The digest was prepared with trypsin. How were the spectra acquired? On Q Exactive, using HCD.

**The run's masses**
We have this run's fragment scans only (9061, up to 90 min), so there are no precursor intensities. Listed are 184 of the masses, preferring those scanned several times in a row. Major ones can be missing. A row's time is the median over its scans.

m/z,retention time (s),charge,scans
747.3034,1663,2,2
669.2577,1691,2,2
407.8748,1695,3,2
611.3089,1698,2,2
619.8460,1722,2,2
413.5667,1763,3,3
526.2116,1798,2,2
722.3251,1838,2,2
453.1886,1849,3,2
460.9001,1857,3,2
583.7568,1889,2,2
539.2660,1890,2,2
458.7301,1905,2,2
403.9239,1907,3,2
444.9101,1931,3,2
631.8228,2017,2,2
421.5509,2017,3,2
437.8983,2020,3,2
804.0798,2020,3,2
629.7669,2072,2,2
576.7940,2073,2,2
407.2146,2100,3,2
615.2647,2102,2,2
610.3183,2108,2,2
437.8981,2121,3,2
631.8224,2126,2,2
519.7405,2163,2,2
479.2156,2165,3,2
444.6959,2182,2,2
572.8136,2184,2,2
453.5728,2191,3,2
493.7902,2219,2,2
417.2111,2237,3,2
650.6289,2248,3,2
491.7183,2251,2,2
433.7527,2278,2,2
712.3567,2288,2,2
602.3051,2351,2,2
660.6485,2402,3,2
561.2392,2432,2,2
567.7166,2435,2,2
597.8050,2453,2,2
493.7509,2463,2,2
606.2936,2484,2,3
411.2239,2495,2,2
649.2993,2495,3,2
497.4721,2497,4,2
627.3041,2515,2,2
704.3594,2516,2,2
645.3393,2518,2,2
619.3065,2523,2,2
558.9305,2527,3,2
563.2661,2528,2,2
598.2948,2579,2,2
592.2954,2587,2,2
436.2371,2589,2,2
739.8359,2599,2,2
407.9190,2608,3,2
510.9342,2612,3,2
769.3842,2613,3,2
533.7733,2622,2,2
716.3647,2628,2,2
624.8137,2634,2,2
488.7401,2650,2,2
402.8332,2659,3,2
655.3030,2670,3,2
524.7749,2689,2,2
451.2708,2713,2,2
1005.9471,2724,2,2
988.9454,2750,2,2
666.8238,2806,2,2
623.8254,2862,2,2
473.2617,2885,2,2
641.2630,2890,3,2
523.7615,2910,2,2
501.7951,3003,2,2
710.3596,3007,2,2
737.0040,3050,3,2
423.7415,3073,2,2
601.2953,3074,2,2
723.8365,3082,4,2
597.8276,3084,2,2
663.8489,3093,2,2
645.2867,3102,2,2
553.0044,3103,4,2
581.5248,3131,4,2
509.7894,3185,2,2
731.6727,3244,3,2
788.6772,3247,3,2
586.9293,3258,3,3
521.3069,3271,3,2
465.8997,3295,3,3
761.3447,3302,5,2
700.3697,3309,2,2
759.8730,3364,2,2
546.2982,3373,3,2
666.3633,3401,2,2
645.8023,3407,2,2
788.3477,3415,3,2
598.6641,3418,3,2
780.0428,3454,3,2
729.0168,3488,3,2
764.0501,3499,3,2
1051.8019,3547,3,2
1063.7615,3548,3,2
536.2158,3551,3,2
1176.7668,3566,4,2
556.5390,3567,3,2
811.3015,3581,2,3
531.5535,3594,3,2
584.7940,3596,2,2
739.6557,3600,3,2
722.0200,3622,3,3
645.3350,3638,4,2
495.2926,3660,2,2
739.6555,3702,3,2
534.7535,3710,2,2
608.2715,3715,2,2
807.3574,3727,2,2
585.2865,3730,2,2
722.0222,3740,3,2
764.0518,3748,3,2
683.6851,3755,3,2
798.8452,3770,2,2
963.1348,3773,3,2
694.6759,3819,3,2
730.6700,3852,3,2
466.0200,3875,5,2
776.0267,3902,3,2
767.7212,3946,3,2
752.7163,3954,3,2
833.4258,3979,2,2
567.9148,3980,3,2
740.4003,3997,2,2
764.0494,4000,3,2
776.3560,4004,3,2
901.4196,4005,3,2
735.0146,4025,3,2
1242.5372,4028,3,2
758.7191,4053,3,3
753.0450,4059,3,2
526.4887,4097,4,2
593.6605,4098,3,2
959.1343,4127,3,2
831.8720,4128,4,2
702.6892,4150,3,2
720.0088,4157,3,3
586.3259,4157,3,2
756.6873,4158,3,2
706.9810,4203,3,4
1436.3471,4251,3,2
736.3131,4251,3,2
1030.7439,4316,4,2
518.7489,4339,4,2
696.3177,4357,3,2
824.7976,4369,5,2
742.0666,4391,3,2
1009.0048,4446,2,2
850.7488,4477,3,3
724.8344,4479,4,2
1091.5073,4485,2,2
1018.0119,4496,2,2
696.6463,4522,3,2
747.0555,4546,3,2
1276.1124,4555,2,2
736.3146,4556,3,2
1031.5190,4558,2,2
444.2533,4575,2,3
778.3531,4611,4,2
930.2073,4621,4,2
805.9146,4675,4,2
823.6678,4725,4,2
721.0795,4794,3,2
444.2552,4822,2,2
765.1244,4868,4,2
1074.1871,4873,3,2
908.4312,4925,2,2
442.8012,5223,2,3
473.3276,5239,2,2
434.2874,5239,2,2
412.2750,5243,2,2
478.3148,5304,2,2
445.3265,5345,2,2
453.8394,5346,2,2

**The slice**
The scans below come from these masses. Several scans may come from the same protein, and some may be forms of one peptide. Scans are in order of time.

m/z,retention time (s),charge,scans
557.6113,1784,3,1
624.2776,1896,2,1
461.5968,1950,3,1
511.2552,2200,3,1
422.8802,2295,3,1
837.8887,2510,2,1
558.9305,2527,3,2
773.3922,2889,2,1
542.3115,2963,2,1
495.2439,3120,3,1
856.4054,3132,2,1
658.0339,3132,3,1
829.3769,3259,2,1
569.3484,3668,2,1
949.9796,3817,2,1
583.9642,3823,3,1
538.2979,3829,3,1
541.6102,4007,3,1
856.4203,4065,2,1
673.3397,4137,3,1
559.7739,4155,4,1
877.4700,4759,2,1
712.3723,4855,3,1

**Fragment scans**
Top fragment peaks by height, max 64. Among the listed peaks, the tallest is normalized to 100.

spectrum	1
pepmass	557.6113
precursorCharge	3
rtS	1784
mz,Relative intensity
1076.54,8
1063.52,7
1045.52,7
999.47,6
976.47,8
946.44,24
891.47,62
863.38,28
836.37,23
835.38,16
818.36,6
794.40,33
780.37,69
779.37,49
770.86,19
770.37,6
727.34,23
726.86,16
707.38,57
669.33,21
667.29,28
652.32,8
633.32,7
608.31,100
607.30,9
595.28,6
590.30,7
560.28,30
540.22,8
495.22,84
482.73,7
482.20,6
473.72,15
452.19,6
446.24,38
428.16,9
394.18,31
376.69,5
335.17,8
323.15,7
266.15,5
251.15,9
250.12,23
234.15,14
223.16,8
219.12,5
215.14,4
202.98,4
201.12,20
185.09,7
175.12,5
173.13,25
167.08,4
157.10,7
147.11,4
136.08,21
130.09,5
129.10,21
Fragment ions: y1-H2O 129.10, y1-NH3 130.09, y1 147.11, internal PS-CO 157.10, internal PS-H2O 167.08, a2 173.13, internal PS 185.09, b2 201.12, internal IT 215.14, y2 234.15, internal HGQ 323.15, y3 394.18, y8++ 446.24, b9-H2O++ 473.72, internal SQEH 482.20, b9++ 482.73, y4 495.22, y5-H2O 590.30, b5 595.28, y11++ 607.30, y5 608.31, y6 707.38, y13-H2O++ 726.86, y13-NH3++ 727.34, y14-H2O++ 770.37, y14-NH3++ 770.86, y14++ 779.37, b7 780.37, y7 794.40, y8 891.47, b9-H2O 946.44, b10-H2O 1045.52, b10 1063.52, y10 1076.54
Proposed sequence: LSQEHGQPSVITC[+57.0215]SK (high, 99%)

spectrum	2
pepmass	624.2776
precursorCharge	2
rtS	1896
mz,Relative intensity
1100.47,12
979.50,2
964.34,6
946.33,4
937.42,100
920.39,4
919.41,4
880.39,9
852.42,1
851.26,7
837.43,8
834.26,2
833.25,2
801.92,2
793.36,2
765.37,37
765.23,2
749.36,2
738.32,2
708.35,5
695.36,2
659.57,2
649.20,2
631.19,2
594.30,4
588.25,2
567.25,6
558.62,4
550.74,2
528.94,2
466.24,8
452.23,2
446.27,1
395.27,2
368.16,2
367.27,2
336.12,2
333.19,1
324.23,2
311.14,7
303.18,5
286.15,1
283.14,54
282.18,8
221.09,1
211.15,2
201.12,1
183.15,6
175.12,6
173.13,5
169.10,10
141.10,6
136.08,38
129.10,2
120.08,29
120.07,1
Fragment ions: immonium F 120.08, immonium Y 136.08, y1 175.12, internal YG 221.09, a2 283.14, y2-NH3 286.15, y2 303.18, b2 311.14, internal YGD 336.12, b3 368.16, y3 466.24, y9++ 550.74, y4 594.30, y5 708.35, y6 765.37, y7 880.39, y8-H2O 919.41, y8-NH3 920.39, y8 937.42, y9 1100.47
Proposed sequence: FYGDGNQYQR (high, 99%)

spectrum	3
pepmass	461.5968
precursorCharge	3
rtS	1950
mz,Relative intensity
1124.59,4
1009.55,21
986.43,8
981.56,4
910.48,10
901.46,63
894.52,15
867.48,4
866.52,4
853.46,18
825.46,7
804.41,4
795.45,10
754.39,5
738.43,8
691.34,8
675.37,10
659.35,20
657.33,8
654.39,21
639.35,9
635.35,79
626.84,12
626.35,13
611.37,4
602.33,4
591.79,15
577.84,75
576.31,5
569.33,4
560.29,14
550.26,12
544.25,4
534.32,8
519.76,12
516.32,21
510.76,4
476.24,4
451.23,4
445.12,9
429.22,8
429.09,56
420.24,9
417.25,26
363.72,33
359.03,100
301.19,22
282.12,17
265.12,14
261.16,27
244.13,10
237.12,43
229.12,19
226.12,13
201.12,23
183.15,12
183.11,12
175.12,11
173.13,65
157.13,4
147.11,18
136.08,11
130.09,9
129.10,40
Fragment ions: y1-H2O 129.10, y1-NH3 130.09, y1 147.11, a2 201.12, b2 229.12, y2-NH3 244.13, y2 261.16, y7++ 363.72, y4 417.25, internal SGRQ 429.22, y5 516.32, y10++ 534.32, y11-NH3++ 569.33, y11++ 577.84, y12-H2O++ 626.35, y12-NH3++ 626.84, y12++ 635.35, b6 657.33, b7 754.39, b8 867.48
Proposed sequence: IDSGRQPLVGVNK (high, 99%)

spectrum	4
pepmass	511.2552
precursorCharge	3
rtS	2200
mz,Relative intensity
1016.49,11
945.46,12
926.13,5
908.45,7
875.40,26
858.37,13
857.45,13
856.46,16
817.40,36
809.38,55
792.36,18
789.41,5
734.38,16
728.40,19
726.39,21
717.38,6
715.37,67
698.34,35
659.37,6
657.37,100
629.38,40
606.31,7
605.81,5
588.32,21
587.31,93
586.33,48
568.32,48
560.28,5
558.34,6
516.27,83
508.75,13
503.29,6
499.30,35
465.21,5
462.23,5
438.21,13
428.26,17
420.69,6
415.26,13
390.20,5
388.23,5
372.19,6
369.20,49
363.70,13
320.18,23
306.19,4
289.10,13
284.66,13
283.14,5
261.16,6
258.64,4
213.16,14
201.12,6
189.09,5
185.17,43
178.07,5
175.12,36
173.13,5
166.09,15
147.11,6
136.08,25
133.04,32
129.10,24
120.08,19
Fragment ions: immonium F 120.08, immonium C(cam) 133.04, y1 175.12, y4++ 258.64, b6-H2O++ 284.66, internal C[+57.0215]Q 289.10, b7-H2O++ 320.18, y3 369.20, b4 428.26, y7++ 438.21, y8-NH3++ 465.21, b5 499.30, b10++ 508.75, y4 516.27, a6 558.34, b6-H2O 568.32, b6 586.33, y5 587.31, a7 629.38, b7 657.37, y6-NH3 698.34, y6 715.37, a8 789.41, b8 817.40, y7-NH3 858.37, y7 875.40, b9 945.46, b10 1016.49
Proposed sequence: RTGLASAC[+57.0215]QAFGHR (high, 99%)

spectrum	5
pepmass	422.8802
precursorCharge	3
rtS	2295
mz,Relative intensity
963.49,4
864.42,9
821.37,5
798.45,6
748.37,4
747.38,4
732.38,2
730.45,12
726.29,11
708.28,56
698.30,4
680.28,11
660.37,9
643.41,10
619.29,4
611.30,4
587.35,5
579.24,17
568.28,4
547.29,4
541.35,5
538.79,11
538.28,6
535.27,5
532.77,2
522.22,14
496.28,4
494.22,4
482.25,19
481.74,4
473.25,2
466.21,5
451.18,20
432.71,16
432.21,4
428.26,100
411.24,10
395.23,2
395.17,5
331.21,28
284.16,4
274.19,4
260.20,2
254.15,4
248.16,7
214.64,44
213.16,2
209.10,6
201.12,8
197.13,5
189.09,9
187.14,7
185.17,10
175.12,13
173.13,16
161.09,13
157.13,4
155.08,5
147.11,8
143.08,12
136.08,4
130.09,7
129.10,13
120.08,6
Fragment ions: internal PG 155.08, y1 175.12, internal AH 209.10, y4++ 214.64, internal PGV 254.15, y2 274.19, y3 331.21, internal HAGE 395.17, y4-NH3 411.24, y4 428.26, b4-H2O 451.18, b5-H2O 522.22, y5 541.35, b6-H2O 579.24, a7 698.30, b7-H2O 708.28, b7 726.29, y8 798.45, b8-H2O 821.37
Proposed sequence: EMAHAGELPGVR (high, 99%)

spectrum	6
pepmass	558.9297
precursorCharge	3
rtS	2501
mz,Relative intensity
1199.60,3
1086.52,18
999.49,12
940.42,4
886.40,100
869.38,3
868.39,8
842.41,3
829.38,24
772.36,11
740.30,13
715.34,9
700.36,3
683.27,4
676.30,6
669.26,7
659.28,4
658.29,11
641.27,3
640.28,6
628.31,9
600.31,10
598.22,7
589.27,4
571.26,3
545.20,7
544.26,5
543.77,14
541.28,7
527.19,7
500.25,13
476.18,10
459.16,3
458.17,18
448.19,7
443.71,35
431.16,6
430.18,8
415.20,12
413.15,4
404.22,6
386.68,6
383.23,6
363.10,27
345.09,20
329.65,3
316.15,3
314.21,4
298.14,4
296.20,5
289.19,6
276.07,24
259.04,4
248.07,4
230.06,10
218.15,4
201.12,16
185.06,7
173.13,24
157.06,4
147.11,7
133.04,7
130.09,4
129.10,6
Fragment ions: y1-H2O 129.10, y1-NH3 130.09, a1 133.04, y1 147.11, y2-NH3 201.12, y2 218.15, a2 248.07, b2 276.07, y3 289.19, internal SII-H2O 296.20, internal DSI-H2O 298.14, internal SII 314.21, internal DSI 316.15, b3-H2O 345.09, b3 363.10, y8++ 386.68, y4 404.22, y9++ 415.20, y10++ 443.71, a4 448.19, b4-H2O 458.17, b4 476.18, y11++ 500.25, y5 541.28, y12++ 543.77, b5-H2O 571.26, b5 589.27, y13++ 600.31, y6 628.31, b6-H2O 658.29, b6 676.30, y15++ 700.36, y7 715.34, y8 772.36, y9 829.38, y10-H2O 868.39, y10-NH3 869.38, y10 886.40, y11 999.49, y12 1086.52, y13 1199.60
Proposed sequence: C[+57.0215]DSIISIGGGSSHDAAK (high, 99%)

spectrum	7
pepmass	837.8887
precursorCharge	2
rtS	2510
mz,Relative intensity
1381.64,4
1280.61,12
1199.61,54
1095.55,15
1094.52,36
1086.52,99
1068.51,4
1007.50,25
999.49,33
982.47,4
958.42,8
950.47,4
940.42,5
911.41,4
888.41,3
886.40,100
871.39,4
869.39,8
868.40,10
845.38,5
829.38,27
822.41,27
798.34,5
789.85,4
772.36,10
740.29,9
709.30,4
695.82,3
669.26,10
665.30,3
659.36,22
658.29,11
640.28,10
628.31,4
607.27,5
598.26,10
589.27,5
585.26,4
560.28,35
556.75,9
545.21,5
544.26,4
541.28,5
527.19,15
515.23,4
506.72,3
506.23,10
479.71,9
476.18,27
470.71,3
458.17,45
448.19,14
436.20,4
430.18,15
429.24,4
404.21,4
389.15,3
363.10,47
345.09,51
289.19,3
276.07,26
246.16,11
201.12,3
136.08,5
Same neutral mass as scan 6, at another charge and at about the same time. The peaks in common include that scan's y5, y6, y8, y9, y10, y11, y12 and y13.
Fragment ions: y2-NH3 201.12, b2 276.07, y3 289.19, b3-H2O 345.09, b3 363.10, y4 404.21, internal DSII 429.24, a4 448.19, b4-H2O 458.17, b4 476.18, y5 541.28, b5 589.27, y6 628.31, b6-H2O 658.29, y8 772.36, y9 829.38, y10-H2O 868.40, y10 886.40, y11-NH3 982.47, y11 999.49, y12-H2O 1068.51, y12 1086.52, y13 1199.61
Proposed sequence: C[+57.0215]DSIISIGGGSSHDAAK (high, 99%)

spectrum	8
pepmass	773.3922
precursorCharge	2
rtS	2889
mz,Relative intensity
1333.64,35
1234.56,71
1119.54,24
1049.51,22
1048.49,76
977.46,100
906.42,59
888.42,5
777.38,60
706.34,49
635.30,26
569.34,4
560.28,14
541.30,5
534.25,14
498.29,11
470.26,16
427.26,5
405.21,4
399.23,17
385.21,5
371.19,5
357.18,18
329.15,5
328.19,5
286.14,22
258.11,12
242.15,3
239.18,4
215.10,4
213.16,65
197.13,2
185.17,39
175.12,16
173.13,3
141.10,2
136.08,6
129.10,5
Fragment ions: y1 175.12, a2 185.17, b2 213.16, internal VD 215.10, internal DAA 258.11, internal VDA 286.14, internal LVD 328.19, internal DAAA 329.15, internal VDAA 357.18, internal LVDA 399.23, y3 405.21, b4 427.26, b5 498.29, y4 534.25, y11++ 560.28, b6 569.34, y5 635.30, y6 706.34, y7 777.38, y8-H2O 888.42, y8 906.42, y9 977.46, y10 1048.49, y11 1119.54, y12 1234.56, y13 1333.64
Proposed sequence: VLVDAAAEAATETER (high, 99%)

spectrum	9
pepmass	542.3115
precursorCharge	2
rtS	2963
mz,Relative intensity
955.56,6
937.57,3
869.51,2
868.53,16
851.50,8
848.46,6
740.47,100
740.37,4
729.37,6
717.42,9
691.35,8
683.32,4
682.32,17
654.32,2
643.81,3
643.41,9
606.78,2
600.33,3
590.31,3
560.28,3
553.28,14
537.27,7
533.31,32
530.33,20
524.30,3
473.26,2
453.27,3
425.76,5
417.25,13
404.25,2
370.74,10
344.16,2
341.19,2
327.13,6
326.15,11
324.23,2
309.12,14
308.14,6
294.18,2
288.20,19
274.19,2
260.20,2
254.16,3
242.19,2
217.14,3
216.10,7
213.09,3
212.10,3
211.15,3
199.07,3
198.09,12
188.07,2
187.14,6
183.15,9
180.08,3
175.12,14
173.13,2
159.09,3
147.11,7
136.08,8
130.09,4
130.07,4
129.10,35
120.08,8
Fragment ions: y1 175.12, internal PI-CO 183.15, b2-H2O 198.09, b2-NH3 199.07, internal PI 211.15, b2 216.10, y2 288.20, internal PII 324.23, b3-H2O 326.15, b3-NH3 327.13, b3 344.16, y6++ 370.74, y3 417.25, y7-H2O++ 425.76, internal PIIE 453.27, y4 530.33, p-H2O++ 533.31, b5-NH3 537.27, y5 643.41, y6 740.47, y7-NH3 851.50, y7 868.53, y8 955.56
Proposed sequence: QSQPIIELR (high, 99%)

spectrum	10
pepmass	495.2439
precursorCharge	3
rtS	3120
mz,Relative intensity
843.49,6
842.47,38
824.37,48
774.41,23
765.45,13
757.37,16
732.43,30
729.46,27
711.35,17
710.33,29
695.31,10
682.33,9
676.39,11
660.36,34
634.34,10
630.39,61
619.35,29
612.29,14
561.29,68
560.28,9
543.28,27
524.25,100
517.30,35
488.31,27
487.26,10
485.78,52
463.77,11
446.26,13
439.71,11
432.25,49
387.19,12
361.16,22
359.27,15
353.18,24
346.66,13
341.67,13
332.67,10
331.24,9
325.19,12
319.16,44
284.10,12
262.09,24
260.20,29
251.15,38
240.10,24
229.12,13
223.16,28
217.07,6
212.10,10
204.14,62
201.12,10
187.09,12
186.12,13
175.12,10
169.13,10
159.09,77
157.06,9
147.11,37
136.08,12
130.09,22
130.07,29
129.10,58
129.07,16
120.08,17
Fragment ions: y1-H2O 129.10, y1-NH3 130.09, y1 147.11, immonium W 159.09, y2-H2O 186.12, internal VE-CO 201.12, y2 204.14, a2 223.16, internal VE 229.12, b2 251.15, y3 319.16, b6-H2O++ 346.66, internal IGTD 387.19, y4 432.25, b5 524.25, y5-H2O 543.28, y5 561.29, y6 660.36, a6 682.33, b6 710.33, y7-NH3 757.37, y7 774.41, b7 824.37
Proposed sequence: HIGTDWNVEIDGK (high, 99%)
Further peaks fit a co-eluting peptide: M[+15.9949]NVLADALK, 2+, precursor 495.77. Ions: y2 260.20, b2 262.09, y3 331.24, b3 361.16, y4 446.26, y5 517.30, y6 630.39, y7 729.46

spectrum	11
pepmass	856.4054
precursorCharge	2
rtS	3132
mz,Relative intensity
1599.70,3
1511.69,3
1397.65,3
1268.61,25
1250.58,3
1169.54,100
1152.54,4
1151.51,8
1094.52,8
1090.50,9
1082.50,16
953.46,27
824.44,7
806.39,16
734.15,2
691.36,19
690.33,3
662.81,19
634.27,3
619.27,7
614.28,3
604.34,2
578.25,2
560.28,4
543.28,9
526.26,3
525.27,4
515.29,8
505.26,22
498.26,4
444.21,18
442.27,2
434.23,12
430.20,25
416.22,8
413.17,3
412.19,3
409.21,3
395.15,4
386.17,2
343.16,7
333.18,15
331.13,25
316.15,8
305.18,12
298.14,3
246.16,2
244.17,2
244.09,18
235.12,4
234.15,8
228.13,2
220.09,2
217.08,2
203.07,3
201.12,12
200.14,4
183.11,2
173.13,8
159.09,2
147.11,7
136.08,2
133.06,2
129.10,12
Fragment ions: y1-H2O 129.10, y1 147.11, a2 173.13, b2-H2O 183.11, internal QV-CO 200.14, b2 201.12, internal SD 203.07, internal SE 217.08, internal QV 228.13, y2 234.15, internal DQ 244.09, b3-H2O 298.14, y3 305.18, b3 316.15, internal SDQ 331.13, internal DQV 343.16, y4-H2O 416.22, internal SDQV 430.20, y4 434.23, b4 444.21, y5 505.26, a5 515.29, b5-H2O 525.27, b5-NH3 526.26, b5 543.28, y6 604.34, y7 691.36, y8 806.39, y9 953.46, y10 1082.50, y11-H2O 1151.51, y11 1169.54, y12-H2O 1250.58, y12 1268.61, y14 1511.69
Proposed sequence: ISDQVSEFDSVAEASK (high, 99%)

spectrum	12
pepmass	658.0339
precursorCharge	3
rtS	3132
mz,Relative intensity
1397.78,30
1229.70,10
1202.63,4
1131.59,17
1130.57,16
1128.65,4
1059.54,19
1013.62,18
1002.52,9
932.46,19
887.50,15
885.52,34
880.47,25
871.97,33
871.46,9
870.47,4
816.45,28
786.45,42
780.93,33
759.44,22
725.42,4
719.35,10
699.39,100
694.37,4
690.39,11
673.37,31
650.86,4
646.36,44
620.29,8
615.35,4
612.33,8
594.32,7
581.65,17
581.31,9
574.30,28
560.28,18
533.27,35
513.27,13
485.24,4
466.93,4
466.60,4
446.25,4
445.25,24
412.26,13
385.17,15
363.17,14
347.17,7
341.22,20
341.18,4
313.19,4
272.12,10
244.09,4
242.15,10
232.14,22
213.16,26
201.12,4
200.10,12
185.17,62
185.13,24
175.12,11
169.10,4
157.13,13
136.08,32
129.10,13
Fragment ions: immonium Y 136.08, internal PA 169.10, y1 175.12, a2 185.17, internal QA 200.10, b2 213.16, internal IQ 242.15, internal IQA 313.19, b3 341.22, internal QAY 363.17, internal PATD 385.17, b4 412.26, y4 445.25, internal PATDK 513.27, y5 574.30, y11++ 615.35, y12++ 650.86, y6 673.37, y13-H2O++ 690.39, y13++ 699.39, y14++ 780.93, y7 786.45, y15++ 816.45, y16-H2O++ 871.46, y16-NH3++ 871.97, y16++ 880.47, y8 885.52, y9 1013.62, y10 1128.65, y11 1229.70, y13 1397.78
Proposed sequence: VIQAYPATDKVLVEGVNR (high, 99%)

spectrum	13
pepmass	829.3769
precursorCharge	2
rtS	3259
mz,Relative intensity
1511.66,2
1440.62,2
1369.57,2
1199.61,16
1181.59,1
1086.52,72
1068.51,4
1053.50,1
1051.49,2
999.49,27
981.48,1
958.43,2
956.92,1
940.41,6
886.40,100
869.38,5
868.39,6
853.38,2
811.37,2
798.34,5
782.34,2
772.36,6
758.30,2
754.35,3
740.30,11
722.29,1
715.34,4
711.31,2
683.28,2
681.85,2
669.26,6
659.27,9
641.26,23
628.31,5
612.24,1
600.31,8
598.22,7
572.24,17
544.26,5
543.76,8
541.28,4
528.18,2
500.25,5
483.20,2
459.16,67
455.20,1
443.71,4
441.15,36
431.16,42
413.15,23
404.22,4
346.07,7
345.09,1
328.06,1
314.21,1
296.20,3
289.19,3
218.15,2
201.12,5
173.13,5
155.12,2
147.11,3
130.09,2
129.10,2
Against scan 7, the neutral mass is about 17.02 Da lighter. Shared peaks include that scan's y3, y4, y5, y6, y11, y12 and y13. Moved by the same mass: that scan's b3 to 346.07, b4 to 459.16, b5 to 572.24.
Fragment ions: y1-H2O 129.10, y1-NH3 130.09, y1 147.11, y2-NH3 201.12, y2 218.15, y3 289.19, internal SII-H2O 296.20, internal SII 314.21, b3-H2O 328.06, b3 346.07, y4 404.22, a4 431.16, b4-H2O 441.15, y10++ 443.71, b4 459.16, y11++ 500.25, y5 541.28, y12++ 543.76, b5 572.24, y13++ 600.31, y6 628.31, b6-H2O 641.26, b6 659.27, y7 715.34, b7-H2O 754.35, b7 772.36, b8-H2O 811.37, b9-H2O 868.39, y10-NH3 869.38, b9 886.40, y11-H2O 981.48, y11 999.49, y12-H2O 1068.51, y12 1086.52, y13-H2O 1181.59, y13 1199.61, b14 1369.57, b15 1440.62, b16 1511.66
Proposed sequence: C[+39.9949]DSIISIGGGSSHDAAK (medium, 70%)

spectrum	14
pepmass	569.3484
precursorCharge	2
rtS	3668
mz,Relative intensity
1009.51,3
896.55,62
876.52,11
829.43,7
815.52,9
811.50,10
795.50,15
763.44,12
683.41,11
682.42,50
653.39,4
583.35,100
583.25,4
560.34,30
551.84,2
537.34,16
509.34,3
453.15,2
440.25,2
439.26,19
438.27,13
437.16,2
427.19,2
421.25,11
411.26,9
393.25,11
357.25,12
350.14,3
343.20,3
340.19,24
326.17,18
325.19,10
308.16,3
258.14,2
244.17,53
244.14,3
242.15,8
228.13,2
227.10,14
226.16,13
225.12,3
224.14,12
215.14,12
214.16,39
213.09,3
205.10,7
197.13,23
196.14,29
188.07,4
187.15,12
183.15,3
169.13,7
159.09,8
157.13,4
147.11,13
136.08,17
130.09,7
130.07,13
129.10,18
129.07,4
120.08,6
Fragment ions: y1-H2O 129.10, y1-NH3 130.09, y1 147.11, internal VP-CO 169.13, internal IT-CO 187.15, internal VP 197.13, a2 214.16, internal IT 215.14, b2-H2O 224.14, b2-NH3 225.12, y2-H2O 226.16, internal PE 227.10, b2 242.15, y2 244.17, b3-H2O 325.19, b3-NH3 326.17, internal PEL 340.19, b3 343.20, y3 357.25, internal TIVP 411.26, b4-H2O 438.27, b4-NH3 439.26, b5-H2O 537.34, p-H2O++ 560.34, y5 583.35, y6 682.42, b7-H2O 763.44, y7 795.50, b8-H2O 876.52, y8 896.55
Proposed sequence: QITIVPELPK (high, 99%)

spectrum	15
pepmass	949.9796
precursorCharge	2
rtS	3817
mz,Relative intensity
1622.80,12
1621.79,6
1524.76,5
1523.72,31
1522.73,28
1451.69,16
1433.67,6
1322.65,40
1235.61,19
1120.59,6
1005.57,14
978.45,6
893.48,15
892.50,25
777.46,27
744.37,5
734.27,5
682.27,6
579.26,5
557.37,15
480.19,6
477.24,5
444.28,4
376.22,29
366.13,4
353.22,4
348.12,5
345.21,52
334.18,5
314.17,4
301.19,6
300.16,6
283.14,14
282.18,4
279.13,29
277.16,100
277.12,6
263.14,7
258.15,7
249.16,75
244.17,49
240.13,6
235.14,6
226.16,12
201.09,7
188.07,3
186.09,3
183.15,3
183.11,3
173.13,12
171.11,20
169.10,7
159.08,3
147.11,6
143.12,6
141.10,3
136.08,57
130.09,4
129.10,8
Fragment ions: y1-H2O 129.10, y1-NH3 130.09, immonium Y 136.08, internal VA-CO 143.12, y1 147.11, internal VA 171.11, internal AE 201.09, y2-H2O 226.16, internal YV-CO 235.14, y2 244.17, a2 249.16, internal YV 263.14, b2 277.16, internal VAE 300.16, internal YVA 334.18, y3 345.21, b3 376.22, y4 444.28, y5 557.37, y7 777.46, y9 1005.57, y10 1120.59, y11 1235.61, y12 1322.65, y13-H2O 1433.67, y13 1451.69, y14 1522.73, y14 isotope 1523.72, y15 1621.79, y15 isotope 1622.80
Proposed sequence: IYVAESDDIDGYLVTPK selected as M+1 (high, 99%)

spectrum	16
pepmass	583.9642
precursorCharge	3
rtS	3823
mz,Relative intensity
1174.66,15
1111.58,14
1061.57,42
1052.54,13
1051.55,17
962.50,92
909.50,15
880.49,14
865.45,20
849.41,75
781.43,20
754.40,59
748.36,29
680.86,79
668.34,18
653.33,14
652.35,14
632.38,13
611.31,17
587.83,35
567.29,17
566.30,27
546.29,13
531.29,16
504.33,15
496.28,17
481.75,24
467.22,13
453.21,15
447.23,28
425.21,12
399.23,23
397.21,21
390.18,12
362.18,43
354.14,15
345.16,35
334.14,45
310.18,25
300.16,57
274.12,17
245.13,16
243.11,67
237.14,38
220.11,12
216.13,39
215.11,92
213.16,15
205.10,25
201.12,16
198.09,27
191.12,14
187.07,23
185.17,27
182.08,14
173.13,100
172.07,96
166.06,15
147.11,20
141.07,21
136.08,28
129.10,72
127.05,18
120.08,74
Fragment ions: immonium F 120.08, immonium Y 136.08, b3 172.07, y1 182.08, internal LV-CO 185.17, internal GE 187.07, internal FG 205.10, internal LV 213.16, a4 215.11, internal SK 216.13, b4 243.11, internal GEL 300.16, y2 310.18, internal FGE 334.14, internal THD 354.14, a5 362.18, b5 390.18, y3 397.21, internal GELV 399.23, y7++ 425.21, internal FGEL 447.23, internal THDV 453.21, internal ITHD 467.22, y8++ 481.75, y4 496.28, y9++ 531.29, y10++ 587.83, y5 611.31, y11++ 652.35, b14-H2O++ 668.34, y12++ 680.86, y6 748.36, y13++ 754.40, y7 849.41, y8 962.50, y9 1061.57, y10 1174.66
Proposed sequence: GGGAFGELVITHDVSKY (high, 99%)

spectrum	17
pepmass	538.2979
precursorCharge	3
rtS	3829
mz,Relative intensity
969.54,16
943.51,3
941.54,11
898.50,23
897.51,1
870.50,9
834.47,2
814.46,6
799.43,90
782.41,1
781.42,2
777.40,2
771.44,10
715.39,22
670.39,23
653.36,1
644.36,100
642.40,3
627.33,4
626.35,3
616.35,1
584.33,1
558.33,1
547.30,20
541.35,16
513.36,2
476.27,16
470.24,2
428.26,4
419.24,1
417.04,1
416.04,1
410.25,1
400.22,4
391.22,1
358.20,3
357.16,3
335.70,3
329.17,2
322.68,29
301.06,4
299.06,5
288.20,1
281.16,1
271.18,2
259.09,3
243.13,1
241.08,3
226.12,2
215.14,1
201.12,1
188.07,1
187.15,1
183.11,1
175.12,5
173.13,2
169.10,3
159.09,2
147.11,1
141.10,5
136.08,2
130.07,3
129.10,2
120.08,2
Fragment ions: internal AP-CO 141.10, internal AP 169.10, y1 175.12, internal LT-CO 187.15, internal LT 215.14, internal PAG 226.12, internal EE-H2O 241.08, internal LE 243.13, internal EE 259.09, b5++ 271.18, y2 288.20, y6++ 322.68, b6++ 335.70, internal PAGM 357.16, y7++ 358.20, b7-H2O++ 391.22, b7++ 400.22, b4-H2O 410.25, y3 419.24, b4 428.26, internal PAGML 470.24, y4 476.27, a5 513.36, b5 541.35, y5 547.30, y6-NH3 627.33, a6 642.40, y6 644.36, b6-NH3 653.36, b6 670.39, y7 715.39, a7 771.44, b7-H2O 781.42, b7-NH3 782.41, b7 799.43, y8 814.46, a8 870.50, b8 898.50, a9 941.54, y9 943.51, b9 969.54
Proposed sequence: RGLTLEEVAPAGMLR (high, 99%)

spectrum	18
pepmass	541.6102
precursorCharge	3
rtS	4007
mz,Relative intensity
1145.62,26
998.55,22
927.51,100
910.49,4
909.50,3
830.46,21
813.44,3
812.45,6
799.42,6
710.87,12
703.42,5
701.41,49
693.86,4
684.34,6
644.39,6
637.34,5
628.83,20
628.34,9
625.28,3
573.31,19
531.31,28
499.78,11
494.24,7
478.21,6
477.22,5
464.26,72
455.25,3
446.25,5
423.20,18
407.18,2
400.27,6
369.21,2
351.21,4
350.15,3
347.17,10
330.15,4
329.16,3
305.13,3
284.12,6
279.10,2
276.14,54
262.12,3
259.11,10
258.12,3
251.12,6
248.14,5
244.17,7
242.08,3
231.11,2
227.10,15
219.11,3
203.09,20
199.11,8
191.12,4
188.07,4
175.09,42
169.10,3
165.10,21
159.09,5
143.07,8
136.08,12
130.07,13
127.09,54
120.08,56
Fragment ions: immonium F 120.08, internal AP 169.10, a2 175.09, internal FA-CO 191.12, internal PE-CO 199.11, b2 203.09, internal FA 219.11, internal PE 227.10, y2 244.17, internal FQ-CO 248.14, internal FQ 276.14, internal PEG 284.12, internal QFA 347.17, b3 350.15, y6++ 351.21, y3 400.27, internal MFQ 407.18, internal FQF 423.20, y8-H2O++ 455.25, y8++ 464.26, b4 478.21, internal FQFA 494.24, y9++ 499.78, y4 531.31, y10++ 573.31, b5 625.28, y11-H2O++ 628.34, y11-NH3++ 628.83, y11++ 637.34, y5 644.39, y6 701.41, y12++ 710.87, y7-H2O 812.45, y7 830.46, y8-H2O 909.50, y8-NH3 910.49, y8 927.51, y9 998.55, y10 1145.62
Proposed sequence: AMFQFAPEGIMRPK (high, 99%)

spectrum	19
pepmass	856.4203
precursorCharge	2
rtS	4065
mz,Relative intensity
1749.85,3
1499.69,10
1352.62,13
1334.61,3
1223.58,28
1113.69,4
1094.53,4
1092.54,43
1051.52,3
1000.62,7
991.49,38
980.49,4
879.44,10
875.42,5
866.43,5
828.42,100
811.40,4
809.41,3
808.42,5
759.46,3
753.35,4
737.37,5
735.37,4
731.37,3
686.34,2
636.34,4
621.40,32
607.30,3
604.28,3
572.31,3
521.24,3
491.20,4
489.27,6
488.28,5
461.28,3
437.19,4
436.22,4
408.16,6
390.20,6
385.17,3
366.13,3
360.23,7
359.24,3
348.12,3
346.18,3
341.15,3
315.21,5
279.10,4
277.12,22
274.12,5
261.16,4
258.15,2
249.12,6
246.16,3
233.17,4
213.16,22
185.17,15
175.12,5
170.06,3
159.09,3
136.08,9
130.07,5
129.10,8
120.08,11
Fragment ions: immonium F 120.08, immonium Y 136.08, y1 175.12, a2 185.17, b2 213.16, internal LF-CO 233.17, y2 246.16, internal FE-CO 249.12, internal LF 261.16, internal FE 277.12, internal PNE 341.15, y3 359.24, b3 360.23, internal LFE 390.20, internal FEM 408.16, a4 461.28, y4 488.28, b4 489.27, internal LFEM 521.24, y6 731.37, y7-NH3 811.40, y7 828.42, y8 991.49, y9 1092.54, y10 1223.58, y11-H2O 1334.61, y11 1352.62, y12 1499.69
Proposed sequence: VLFEMTYPNEEIAR (high, 99%)

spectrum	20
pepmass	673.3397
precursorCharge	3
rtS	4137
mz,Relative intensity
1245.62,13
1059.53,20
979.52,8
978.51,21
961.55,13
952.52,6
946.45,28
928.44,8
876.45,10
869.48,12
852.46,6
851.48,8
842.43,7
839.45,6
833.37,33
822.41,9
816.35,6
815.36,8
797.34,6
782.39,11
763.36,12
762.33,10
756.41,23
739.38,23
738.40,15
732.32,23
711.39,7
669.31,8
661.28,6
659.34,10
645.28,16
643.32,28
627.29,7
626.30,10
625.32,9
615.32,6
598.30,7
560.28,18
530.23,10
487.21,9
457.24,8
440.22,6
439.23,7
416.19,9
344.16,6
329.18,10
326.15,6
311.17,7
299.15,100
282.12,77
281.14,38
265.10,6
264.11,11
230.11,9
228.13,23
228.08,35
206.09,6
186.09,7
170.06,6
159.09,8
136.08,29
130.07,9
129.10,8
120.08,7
Fragment ions: immonium F 120.08, y1-H2O 129.10, immonium Y 136.08, b10-NH3++ 560.28, y6 669.31, b7 763.36, y7 782.39, b8 876.45, y9 978.51
Proposed sequence: KM[+15.9949]TVASELYPVIC[+57.0215]GSAFK selected as M+1 (low, 50%)

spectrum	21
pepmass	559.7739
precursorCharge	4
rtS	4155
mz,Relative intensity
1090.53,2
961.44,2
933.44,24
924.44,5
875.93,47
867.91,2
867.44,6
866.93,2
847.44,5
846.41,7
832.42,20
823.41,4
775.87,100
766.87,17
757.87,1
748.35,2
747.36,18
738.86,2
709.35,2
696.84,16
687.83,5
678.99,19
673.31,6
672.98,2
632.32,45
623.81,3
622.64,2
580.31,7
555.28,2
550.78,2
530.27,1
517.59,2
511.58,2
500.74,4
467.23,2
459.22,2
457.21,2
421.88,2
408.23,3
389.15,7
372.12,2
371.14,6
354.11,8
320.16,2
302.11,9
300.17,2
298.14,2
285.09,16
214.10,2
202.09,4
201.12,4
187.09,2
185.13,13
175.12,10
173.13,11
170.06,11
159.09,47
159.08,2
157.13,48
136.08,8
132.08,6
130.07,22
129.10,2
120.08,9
Fragment ions: immonium F 120.08, immonium Y 136.08, a2 157.13, internal GT 159.08, immonium W 159.09, internal SI-CO 173.13, y1 175.12, b2 185.13, internal SI 201.12, internal LW 300.17, internal WD 302.11, internal WDS-H2O 371.14, internal WDS 389.15, y10+++ 421.88, y3 467.23, y13+++ 517.59, y8++ 530.27, y14+++ 555.28, y4 580.31, y16+++ 622.64, y10-NH3++ 623.81, y10++ 632.32, y11-H2O++ 687.83, y11++ 696.84, y5 709.35, y12-NH3++ 738.86, y12++ 747.36, y13-H2O++ 766.87, y13++ 775.87, y14-H2O++ 823.41, y14++ 832.42, y6 846.41, y15-H2O++ 866.93, y15++ 875.93, y16-H2O++ 924.44, y16++ 933.44
Proposed sequence: ALWDSIGTEFGGRHELYER (high, 99%)

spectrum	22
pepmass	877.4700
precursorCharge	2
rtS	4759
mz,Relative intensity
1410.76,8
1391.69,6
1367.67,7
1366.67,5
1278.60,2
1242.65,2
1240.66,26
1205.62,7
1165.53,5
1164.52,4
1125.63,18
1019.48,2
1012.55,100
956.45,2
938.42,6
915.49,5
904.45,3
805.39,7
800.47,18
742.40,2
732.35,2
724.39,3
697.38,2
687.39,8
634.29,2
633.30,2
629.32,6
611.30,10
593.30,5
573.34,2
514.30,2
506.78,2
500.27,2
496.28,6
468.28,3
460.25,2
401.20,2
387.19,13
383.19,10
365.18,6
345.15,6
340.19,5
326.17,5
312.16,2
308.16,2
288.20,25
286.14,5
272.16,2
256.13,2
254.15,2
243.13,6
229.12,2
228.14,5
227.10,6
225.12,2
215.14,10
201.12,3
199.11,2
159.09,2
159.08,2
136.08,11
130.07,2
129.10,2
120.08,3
Fragment ions: internal TG 159.08, internal LD-CO 201.12, a2 215.14, b2-H2O 225.12, internal IN 228.14, internal LD 229.12, b2 243.13, internal LTG-H2O 254.15, internal LTG 272.16, internal GLD 286.14, y2 288.20, b3-H2O 326.17, b4-H2O 383.19, internal TGLD 387.19, b4 401.20, y4 460.25, b5-H2O 496.28, y9++ 506.78, b5 514.30, y5 573.34, b6-H2O 611.30, b6 629.32, y6 687.39, y13-NH3++ 697.38, b7-H2O 724.39, b7 742.40, y7 800.47, y8 915.49, y9 1012.55, y10 1125.63, y11 1240.66, y13 1410.76
Proposed sequence: ELTGLDLPDINLGDLR (high, 99%)

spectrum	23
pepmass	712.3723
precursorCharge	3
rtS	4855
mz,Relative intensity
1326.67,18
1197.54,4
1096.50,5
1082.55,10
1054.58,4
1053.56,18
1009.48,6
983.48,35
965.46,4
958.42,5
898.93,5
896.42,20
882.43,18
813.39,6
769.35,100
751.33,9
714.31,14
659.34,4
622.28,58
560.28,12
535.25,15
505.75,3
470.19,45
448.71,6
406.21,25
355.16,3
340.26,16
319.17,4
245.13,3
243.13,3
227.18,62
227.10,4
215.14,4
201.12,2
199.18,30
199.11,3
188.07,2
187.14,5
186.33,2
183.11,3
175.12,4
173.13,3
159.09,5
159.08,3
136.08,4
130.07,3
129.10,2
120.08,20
Fragment ions: immonium F 120.08, internal VT-CO 173.13, y1 175.12, internal VT-H2O 183.11, internal TL-CO 187.14, internal PE-CO 199.11, a2 199.18, internal VT 201.12, internal TL 215.14, internal PE 227.10, b2 227.18, internal PF 245.13, y3 319.17, b3 340.26, internal PEGA 355.16, y4 406.21, internal PEGAD 470.19, y5 535.25, y6 622.28, y7-H2O 751.33, y7 769.35, y8 882.43, y9 983.48, b10 1053.56, y10 1082.55, y12 1326.67
Proposed sequence: ILIPEGADPFVTLFSESSGR (high, 99%)

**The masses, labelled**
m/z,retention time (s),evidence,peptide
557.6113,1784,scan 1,LSQEHGQPSVITC[+57.0215]SK
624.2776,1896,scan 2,FYGDGNQYQR
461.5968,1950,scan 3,IDSGRQPLVGVNK
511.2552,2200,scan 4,RTGLASAC[+57.0215]QAFGHR
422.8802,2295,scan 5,EMAHAGELPGVR
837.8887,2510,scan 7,C[+57.0215]DSIISIGGGSSHDAAK
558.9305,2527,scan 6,C[+57.0215]DSIISIGGGSSHDAAK
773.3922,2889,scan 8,VLVDAAAEAATETER
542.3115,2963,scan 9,QSQPIIELR
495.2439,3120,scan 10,HIGTDWNVEIDGK
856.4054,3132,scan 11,ISDQVSEFDSVAEASK
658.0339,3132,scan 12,VIQAYPATDKVLVEGVNR
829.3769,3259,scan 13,C[+39.9949]DSIISIGGGSSHDAAK (uncertain)
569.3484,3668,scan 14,QITIVPELPK
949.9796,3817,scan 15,IYVAESDDIDGYLVTPK selected as M+1
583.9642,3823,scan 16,GGGAFGELVITHDVSKY
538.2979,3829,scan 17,RGLTLEEVAPAGMLR
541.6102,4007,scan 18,AMFQFAPEGIMRPK
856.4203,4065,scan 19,VLFEMTYPNEEIAR
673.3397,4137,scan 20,KM[+15.9949]TVASELYPVIC[+57.0215]GSAFK selected as M+1 (only a guess)
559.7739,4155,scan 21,ALWDSIGTEFGGRHELYER
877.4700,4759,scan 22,ELTGLDLPDINLGDLR
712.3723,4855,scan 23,ILIPEGADPFVTLFSESSGR